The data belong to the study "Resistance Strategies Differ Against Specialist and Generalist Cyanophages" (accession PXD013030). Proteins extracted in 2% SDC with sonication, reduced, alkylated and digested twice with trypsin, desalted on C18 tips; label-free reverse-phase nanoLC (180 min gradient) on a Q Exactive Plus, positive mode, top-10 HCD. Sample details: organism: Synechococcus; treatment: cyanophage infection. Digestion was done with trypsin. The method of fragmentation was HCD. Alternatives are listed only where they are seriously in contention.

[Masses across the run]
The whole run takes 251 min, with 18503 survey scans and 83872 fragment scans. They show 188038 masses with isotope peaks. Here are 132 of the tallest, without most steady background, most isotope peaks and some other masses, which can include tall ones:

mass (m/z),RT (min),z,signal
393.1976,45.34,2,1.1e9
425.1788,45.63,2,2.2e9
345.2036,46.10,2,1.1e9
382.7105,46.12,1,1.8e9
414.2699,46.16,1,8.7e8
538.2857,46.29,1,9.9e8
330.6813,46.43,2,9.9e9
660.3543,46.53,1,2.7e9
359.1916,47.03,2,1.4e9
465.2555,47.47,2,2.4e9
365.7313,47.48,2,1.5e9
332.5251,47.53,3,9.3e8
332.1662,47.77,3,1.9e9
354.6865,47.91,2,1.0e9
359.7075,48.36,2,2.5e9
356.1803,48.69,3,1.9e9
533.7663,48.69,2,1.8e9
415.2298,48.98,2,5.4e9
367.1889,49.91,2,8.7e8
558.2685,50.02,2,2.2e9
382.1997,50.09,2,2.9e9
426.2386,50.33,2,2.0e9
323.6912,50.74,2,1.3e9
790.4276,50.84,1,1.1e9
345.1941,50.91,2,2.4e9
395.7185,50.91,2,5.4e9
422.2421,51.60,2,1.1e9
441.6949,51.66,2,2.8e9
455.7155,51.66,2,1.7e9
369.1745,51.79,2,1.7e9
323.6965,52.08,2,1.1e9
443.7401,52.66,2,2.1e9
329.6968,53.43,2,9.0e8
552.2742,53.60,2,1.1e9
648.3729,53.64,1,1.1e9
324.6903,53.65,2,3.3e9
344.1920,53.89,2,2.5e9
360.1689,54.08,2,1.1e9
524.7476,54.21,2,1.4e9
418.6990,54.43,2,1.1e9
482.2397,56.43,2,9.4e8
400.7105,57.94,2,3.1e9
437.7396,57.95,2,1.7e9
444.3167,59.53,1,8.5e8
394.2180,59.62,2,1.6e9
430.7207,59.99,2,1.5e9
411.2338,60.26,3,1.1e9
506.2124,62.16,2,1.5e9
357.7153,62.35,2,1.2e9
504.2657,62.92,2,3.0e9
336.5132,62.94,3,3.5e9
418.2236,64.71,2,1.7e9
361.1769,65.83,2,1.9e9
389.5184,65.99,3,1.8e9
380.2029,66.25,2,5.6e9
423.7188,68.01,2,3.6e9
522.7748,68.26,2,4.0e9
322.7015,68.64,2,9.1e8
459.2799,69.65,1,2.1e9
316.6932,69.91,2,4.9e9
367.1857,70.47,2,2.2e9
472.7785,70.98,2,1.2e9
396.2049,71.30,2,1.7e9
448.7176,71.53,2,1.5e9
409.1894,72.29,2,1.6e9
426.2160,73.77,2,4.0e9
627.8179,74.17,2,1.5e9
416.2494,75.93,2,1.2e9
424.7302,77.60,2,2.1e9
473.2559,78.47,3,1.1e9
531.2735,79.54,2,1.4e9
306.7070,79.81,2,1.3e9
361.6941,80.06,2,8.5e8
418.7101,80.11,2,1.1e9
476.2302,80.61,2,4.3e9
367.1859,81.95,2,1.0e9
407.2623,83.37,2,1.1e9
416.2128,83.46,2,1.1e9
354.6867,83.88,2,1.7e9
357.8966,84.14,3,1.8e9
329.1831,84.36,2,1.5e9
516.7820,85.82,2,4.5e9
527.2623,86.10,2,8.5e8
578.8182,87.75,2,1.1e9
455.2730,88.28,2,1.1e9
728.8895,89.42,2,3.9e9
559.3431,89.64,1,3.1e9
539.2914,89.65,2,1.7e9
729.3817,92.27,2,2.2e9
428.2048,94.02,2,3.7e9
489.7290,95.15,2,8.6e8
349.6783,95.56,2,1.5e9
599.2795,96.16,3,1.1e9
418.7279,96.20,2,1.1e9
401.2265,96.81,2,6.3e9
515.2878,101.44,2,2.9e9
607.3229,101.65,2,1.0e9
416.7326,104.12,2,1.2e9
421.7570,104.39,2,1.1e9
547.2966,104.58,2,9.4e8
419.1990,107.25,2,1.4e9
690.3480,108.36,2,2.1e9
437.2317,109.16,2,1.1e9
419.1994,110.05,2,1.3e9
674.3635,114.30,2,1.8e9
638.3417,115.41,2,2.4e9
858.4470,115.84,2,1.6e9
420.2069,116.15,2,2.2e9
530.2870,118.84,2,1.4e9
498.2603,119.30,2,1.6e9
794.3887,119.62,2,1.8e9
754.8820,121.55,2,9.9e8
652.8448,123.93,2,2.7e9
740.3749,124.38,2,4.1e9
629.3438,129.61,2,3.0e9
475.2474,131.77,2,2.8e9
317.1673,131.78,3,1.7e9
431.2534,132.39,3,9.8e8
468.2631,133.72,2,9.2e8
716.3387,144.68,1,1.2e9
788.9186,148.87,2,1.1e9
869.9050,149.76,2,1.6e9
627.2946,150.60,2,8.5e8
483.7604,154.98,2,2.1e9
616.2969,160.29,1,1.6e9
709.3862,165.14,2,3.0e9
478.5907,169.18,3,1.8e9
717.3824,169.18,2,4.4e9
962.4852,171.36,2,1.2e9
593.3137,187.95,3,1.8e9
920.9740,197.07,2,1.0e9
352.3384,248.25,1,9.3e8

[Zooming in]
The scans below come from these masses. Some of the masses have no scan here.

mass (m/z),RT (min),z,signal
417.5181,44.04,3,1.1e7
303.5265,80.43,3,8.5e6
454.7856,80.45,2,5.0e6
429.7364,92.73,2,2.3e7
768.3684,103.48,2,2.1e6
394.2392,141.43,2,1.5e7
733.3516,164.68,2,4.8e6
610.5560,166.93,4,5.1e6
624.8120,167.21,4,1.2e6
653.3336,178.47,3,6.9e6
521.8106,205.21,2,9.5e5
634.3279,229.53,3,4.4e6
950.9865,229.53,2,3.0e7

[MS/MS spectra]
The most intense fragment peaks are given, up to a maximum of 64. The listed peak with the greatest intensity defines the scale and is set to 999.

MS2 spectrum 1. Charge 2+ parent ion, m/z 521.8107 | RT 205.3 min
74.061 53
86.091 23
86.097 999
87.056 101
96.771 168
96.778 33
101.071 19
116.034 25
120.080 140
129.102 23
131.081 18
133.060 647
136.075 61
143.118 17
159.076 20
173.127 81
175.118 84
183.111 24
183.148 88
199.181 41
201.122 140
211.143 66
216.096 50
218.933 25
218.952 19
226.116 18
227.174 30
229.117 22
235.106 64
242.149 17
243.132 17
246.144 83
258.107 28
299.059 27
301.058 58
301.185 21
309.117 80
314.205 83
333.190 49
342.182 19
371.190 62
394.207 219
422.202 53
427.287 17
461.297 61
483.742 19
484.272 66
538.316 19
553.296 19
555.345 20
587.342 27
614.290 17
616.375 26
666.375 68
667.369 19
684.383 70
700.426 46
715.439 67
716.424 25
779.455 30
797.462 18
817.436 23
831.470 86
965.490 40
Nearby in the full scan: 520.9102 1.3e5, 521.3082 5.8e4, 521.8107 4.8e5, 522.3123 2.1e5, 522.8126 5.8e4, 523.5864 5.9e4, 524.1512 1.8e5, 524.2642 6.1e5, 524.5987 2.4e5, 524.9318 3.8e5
Explained peaks:
133.060 → y_1
246.144 → y_2
201.122 → b_2
314.205 → b_3
427.287 → b_4
555.345 → b_5
684.383 → b_6
797.462 → b_7
116.034 → y_1-NH3
229.117 → y_2-NH3
183.111 → b_2-H2O
538.316 → b_5-NH3
666.375 → b_6-H2O
667.369 → b_6-NH3
779.455 → b_7-H2O
74.061 → a_1
173.127 → a_2
199.181 → LI-CO internal
227.174 → LI internal
242.149 → IQ internal
243.132 → EL internal
258.107 → QE internal
371.190 → IQE internal
484.272 → LIQE internal
86.097 → imm L/I
87.056 → imm N
101.071 → imm Q
Potential peptides:
#1 TVLIQELIN (99%)

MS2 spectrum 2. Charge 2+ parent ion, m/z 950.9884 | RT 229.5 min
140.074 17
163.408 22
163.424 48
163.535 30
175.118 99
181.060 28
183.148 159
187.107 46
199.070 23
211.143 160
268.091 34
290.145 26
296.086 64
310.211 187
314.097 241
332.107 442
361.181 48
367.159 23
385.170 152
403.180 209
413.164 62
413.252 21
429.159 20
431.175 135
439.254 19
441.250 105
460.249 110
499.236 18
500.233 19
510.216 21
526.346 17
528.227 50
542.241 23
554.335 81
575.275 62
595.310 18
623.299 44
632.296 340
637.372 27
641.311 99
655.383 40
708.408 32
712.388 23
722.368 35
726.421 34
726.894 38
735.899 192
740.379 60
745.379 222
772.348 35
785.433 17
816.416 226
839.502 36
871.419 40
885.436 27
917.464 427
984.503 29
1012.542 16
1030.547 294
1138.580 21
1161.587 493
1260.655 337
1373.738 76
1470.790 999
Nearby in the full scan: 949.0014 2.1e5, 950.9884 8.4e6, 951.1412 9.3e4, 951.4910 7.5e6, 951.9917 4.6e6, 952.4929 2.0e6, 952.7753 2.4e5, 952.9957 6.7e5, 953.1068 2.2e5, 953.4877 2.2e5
Explained peaks:
175.118 → y_1
290.145 → y_2
361.181 → y_3
460.249 → y_4
575.275 → y_5
632.296 → y_6
745.379 → y_7
816.416 → y_8
917.464 → y_9
1030.547 → y_10
1161.587 → y_11
1260.655 → y_12
1373.738 → y_13
1470.790 → y_14
735.899 → y_14 2+
785.433 → y_15 2+
332.107 → b_3
431.175 → b_4
528.227 → b_5
641.311 → b_6
740.379 → b_7
871.419 → b_8
984.503 → b_9
1012.542 → y_10-H2O
726.894 → y_14-H2O 2+
199.070 → b_2-H2O
314.097 → b_3-H2O
413.164 → b_4-H2O
510.216 → b_5-H2O
623.299 → b_6-H2O
722.368 → b_7-H2O
1138.580 → b_11-H2O
403.180 → a_4
500.233 → a_5
712.388 → a_7
183.148 → PI-CO internal
211.143 → PI internal
310.211 → VPI internal
441.250 → PIVM internal
554.335 → PIVML internal
655.383 → PIVMLT internal
Potential peptides:
#1 ESDVPIVMLTALGDVADR (99%)

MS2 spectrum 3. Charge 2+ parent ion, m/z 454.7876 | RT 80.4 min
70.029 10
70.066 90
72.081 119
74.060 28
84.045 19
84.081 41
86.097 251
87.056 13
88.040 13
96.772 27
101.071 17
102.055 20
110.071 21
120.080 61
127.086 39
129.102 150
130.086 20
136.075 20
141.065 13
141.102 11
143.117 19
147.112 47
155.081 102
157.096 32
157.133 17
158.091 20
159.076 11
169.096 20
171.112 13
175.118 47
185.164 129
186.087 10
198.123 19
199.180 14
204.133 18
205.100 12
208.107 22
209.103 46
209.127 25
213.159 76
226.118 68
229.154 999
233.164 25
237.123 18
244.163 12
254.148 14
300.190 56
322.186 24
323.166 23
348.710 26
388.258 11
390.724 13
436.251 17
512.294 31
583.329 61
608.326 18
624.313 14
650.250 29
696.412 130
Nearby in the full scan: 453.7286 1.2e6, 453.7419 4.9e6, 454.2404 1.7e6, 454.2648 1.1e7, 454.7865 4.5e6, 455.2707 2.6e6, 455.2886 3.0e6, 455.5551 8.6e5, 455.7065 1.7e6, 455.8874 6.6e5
Explained peaks:
175.118 → y_1
512.294 → y_4
583.329 → y_5
696.412 → y_6
348.710 → y_6 2+
213.159 → b_2
158.091 → y_1-NH3
185.164 → a_2
72.081 → imm V
74.060 → imm T
86.097 → imm L/I
110.071 → imm H
Potential peptides:
#1 VILATVHR (95%)

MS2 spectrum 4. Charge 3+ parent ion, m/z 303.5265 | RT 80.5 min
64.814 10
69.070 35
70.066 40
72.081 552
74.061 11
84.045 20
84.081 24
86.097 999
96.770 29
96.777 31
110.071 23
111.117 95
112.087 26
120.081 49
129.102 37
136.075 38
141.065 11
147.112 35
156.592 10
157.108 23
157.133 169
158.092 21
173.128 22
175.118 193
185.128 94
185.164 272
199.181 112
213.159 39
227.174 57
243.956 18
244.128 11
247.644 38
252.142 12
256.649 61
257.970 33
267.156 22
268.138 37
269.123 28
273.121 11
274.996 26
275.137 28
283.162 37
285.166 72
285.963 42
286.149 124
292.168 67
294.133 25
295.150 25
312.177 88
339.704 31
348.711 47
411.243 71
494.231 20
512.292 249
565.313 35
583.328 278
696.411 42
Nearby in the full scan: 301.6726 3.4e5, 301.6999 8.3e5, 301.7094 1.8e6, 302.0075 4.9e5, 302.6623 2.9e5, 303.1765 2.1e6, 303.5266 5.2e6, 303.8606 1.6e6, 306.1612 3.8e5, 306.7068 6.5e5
Same neutral mass as scan 3, at another charge and at about the same time. Recurring here: scan 3's b_2, y_1, y_4, y_5, y_6 and y_6 2+.
Explained peaks:
175.118 → y_1
312.177 → y_2
156.592 → y_2 2+
411.243 → y_3
512.292 → y_4
256.649 → y_4 2+
583.328 → y_5
292.168 → y_5 2+
696.411 → y_6
348.711 → y_6 2+
213.159 → b_2
157.108 → y_1-H2O
158.092 → y_1-NH3
295.150 → y_2-NH3
247.644 → y_4-H2O 2+
565.313 → y_5-H2O
283.162 → y_5-H2O 2+
339.704 → y_6-H2O 2+
185.164 → a_2
157.133 → LA-CO internal
185.128 → LA internal
199.181 → IL-CO internal
227.174 → IL internal
72.081 → imm V
74.061 → imm T
86.097 → imm L/I
110.071 → imm H
112.087 → imm R-NH3
Potential peptides:
#1 VILATVHR (95%)

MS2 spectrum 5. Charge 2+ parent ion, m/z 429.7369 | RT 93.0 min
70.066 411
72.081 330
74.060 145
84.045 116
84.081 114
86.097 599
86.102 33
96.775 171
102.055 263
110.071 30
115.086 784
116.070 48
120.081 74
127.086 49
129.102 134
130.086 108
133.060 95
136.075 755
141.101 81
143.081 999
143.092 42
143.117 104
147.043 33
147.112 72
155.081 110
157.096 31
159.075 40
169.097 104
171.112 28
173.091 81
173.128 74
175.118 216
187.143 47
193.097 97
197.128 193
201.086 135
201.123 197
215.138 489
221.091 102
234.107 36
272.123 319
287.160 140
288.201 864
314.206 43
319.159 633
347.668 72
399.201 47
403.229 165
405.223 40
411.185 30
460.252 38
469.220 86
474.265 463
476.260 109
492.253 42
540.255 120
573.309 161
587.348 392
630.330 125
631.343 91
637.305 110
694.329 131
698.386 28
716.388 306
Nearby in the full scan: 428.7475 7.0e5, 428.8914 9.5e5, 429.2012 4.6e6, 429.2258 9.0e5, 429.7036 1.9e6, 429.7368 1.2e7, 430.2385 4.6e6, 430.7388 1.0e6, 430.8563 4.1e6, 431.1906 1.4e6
Explained peaks:
175.118 → y_1
288.201 → y_2
403.229 → y_3
474.265 → y_4
587.348 → y_5
716.388 → y_6
143.081 → b_2
272.123 → b_3
698.386 → y_6-H2O
115.086 → a_2
173.091 → AE-CO internal
201.086 → AE internal
84.045 → imm E-H2O
86.097 → imm L/I
102.055 → imm E
Potential peptides:
#1 AAEIADIR (99%)

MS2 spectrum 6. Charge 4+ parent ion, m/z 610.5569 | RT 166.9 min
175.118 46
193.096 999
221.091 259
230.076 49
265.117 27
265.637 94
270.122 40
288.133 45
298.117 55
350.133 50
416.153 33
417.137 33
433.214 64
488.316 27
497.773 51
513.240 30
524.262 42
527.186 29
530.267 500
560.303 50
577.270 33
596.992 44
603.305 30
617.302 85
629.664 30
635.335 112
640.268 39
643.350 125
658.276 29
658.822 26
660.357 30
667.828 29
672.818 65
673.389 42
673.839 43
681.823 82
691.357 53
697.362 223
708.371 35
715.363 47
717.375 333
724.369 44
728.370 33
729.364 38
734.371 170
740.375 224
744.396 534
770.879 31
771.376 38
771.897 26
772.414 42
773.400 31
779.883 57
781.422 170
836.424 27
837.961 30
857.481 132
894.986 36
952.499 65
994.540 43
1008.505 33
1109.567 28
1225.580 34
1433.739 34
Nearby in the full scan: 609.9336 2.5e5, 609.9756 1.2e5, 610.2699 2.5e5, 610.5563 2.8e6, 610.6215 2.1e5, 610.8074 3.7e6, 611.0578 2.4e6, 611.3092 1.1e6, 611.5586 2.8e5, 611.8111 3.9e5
Explained peaks:
175.118 → y_1
433.214 → y_4
530.267 → y_5
265.637 → y_5 2+
643.350 → y_6
744.396 → y_7
857.481 → y_8
994.540 → y_9
497.773 → y_9 2+
1109.567 → y_10
1433.739 → y_13
717.375 → y_13 2+
781.422 → y_14 2+
837.961 → y_15 2+
894.986 → y_16 2+
596.992 → y_16 3+
952.499 → y_17 2+
635.335 → y_17 3+
697.362 → y_18 3+
740.375 → y_19 3+
221.091 → b_2
350.133 → b_3
513.240 → y_5-NH3
708.371 → y_13-H2O 2+
772.414 → y_14-H2O 2+
193.096 → a_2
230.076 → DN internal
416.153 → WDN internal
577.270 → PQVDH internal
Potential peptides:
#1 GYEWDNIKPQVDHITLPSGNR (99%)

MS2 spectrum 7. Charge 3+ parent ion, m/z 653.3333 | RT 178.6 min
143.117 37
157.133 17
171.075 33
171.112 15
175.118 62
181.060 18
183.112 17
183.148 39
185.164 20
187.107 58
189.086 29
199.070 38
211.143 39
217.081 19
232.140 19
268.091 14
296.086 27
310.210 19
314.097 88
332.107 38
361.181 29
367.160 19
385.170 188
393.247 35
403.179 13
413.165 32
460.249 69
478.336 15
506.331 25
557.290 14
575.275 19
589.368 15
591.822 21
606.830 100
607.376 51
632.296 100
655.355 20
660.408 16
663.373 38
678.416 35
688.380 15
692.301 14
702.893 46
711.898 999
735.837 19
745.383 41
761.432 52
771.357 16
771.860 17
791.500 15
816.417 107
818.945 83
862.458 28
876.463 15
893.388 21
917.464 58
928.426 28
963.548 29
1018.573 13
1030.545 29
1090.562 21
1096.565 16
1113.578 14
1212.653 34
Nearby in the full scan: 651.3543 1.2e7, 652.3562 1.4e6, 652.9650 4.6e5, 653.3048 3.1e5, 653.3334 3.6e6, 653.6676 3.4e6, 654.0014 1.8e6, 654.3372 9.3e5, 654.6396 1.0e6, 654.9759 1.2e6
Explained peaks: no ion series assigned
Potential peptides: unidentified

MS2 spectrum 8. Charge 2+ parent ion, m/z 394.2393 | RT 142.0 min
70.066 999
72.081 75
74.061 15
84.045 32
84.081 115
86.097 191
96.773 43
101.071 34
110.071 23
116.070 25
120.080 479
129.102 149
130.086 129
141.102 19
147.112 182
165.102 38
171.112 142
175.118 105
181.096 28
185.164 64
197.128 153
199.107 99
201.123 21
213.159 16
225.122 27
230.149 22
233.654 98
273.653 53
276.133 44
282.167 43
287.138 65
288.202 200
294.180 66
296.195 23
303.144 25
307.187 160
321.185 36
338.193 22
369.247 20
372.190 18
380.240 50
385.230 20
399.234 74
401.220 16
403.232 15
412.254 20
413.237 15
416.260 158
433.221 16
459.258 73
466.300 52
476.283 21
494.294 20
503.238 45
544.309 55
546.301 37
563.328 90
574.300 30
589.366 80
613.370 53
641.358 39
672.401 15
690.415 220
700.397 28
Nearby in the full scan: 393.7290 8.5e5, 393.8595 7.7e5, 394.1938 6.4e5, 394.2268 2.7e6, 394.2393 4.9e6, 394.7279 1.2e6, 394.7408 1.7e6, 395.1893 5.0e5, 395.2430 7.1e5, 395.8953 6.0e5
Explained peaks:
175.118 → y_1
288.202 → y_2
476.283 → y_4
589.366 → y_5
199.107 → b_2
413.237 → b_4
459.258 → y_4-NH3
181.096 → b_2-H2O
294.180 → b_3-H2O
74.061 → a_1
171.112 → a_2
385.230 → precursor-H2O 2+
70.066 → imm P
86.097 → imm L/I
Potential peptides:
#1 TPLTSLR (60%)
#2 PTLTSLR (25%)
The peaks leave doubt about the order of one residue pair.

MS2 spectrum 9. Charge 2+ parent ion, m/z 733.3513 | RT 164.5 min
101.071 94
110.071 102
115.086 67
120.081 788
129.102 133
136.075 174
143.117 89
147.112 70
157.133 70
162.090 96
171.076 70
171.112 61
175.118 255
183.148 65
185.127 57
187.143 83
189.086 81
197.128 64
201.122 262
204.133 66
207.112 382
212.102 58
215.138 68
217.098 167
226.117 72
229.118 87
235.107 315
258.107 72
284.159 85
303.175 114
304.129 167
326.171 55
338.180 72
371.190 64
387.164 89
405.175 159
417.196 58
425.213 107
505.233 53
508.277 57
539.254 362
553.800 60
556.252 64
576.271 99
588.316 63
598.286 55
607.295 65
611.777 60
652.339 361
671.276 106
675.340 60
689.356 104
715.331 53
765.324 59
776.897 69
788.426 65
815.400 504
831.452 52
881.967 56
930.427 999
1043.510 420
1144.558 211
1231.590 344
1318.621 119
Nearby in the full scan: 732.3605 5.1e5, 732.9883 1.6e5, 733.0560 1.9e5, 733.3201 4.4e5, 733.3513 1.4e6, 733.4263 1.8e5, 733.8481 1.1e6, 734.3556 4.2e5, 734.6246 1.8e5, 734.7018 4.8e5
Explained peaks:
175.118 → y_1
338.180 → y_2
425.213 → y_3
539.254 → y_4
652.339 → y_5
815.400 → y_6
930.427 → y_7
1043.510 → y_8
1144.558 → y_9
1231.590 → y_10
1318.621 → y_11
235.107 → b_2
607.295 → y_10-H2O 2+
217.098 → b_2-H2O
304.129 → b_3-H2O
405.175 → b_4-H2O
207.112 → a_2
171.076 → ST-H2O internal
187.143 → TL-CO internal
189.086 → ST internal
197.128 → TL-H2O internal
201.122 → LD-CO internal
215.138 → TL internal
229.118 → LD internal
417.196 → STLD internal
120.081 → imm F
136.075 → imm Y
Potential peptides:
#1 FSSTLDYINSYR (99%)

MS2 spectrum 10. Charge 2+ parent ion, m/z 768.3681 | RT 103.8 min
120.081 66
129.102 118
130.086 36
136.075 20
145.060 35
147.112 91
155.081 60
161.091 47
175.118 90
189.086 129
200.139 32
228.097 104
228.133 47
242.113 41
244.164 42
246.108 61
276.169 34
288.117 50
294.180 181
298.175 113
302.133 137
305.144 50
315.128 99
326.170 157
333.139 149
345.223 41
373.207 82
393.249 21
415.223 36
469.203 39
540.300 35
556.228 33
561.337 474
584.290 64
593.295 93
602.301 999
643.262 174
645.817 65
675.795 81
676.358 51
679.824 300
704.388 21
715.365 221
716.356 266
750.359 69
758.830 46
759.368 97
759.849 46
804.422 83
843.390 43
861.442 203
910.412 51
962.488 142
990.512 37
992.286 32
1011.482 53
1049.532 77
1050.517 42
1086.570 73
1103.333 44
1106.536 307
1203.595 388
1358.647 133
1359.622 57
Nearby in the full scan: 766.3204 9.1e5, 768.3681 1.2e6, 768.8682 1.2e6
Explained peaks:
147.112 → y_1
294.180 → y_2
393.249 → y_3
561.337 → y_5
676.358 → y_6
804.422 → y_8
861.442 → y_9
962.488 → y_10
1106.536 → y_12
1203.595 → y_13
602.301 → y_13 2+
645.817 → y_14 2+
189.086 → b_2
246.108 → b_3
333.139 → b_4
129.102 → y_1-H2O
130.086 → y_1-NH3
276.169 → y_2-H2O
593.295 → y_13-H2O 2+
228.097 → b_3-H2O
315.128 → b_4-H2O
469.203 → b_6-H2O
161.091 → a_2
305.144 → a_4
759.368 → precursor-H2O 2+
759.849 → precursor-NH3 2+
145.060 → SG internal
155.081 → PG internal
242.113 → GSP internal
120.081 → imm F
Potential peptides:
#1 TSGSPGSTGGADPAVFK (99%)

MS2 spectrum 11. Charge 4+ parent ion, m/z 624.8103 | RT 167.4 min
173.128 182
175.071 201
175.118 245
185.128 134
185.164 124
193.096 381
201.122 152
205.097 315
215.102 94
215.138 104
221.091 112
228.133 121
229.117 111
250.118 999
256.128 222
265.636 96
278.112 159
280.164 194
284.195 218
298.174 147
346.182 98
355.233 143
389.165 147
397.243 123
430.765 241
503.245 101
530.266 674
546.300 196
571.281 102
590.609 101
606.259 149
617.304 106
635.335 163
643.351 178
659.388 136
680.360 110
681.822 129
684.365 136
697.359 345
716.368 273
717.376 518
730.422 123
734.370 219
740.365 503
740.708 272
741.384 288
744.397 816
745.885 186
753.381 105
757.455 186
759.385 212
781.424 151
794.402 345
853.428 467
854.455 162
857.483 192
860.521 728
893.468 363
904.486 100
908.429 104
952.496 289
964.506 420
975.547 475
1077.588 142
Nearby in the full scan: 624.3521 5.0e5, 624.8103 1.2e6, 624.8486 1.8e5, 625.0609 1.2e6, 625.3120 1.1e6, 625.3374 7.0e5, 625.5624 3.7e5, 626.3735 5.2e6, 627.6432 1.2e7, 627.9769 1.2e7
Explained peaks:
175.118 → y_1
346.182 → y_3
530.266 → y_5
265.636 → y_5 2+
643.351 → y_6
744.397 → y_7
857.483 → y_8
717.376 → y_13 2+
781.424 → y_14 2+
952.496 → y_17 2+
635.335 → y_17 3+
697.359 → y_18 3+
278.112 → b_2
250.118 → a_2
280.164 → LPS-H2O internal
298.174 → LPS internal
Potential peptides:
#1 [Carbamidomethyl]-GYEWDNIKPQVDHITLPSGNR (40%)
#2 GYE[Carbamidomethyl]WDNIKPQVDHITLPSGNR (15%)
These differ only in where the modification sits.

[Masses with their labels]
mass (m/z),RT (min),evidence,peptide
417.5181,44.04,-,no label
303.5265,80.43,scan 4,VILATVHR
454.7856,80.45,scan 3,VILATVHR
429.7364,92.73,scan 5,AAEIADIR
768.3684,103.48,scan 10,TSGSPGSTGGADPAVFK
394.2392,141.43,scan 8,TPLTSLR (uncertain)
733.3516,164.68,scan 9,FSSTLDYINSYR
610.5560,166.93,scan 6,GYEWDNIKPQVDHITLPSGNR
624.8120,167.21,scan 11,[Carbamidomethyl]-GYEWDNIKPQVDHITLPSGNR (only a guess)
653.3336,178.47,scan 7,no label
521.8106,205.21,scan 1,TVLIQELIN
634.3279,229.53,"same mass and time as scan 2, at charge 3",ESDVPIVMLTALGDVADR
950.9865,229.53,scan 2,ESDVPIVMLTALGDVADR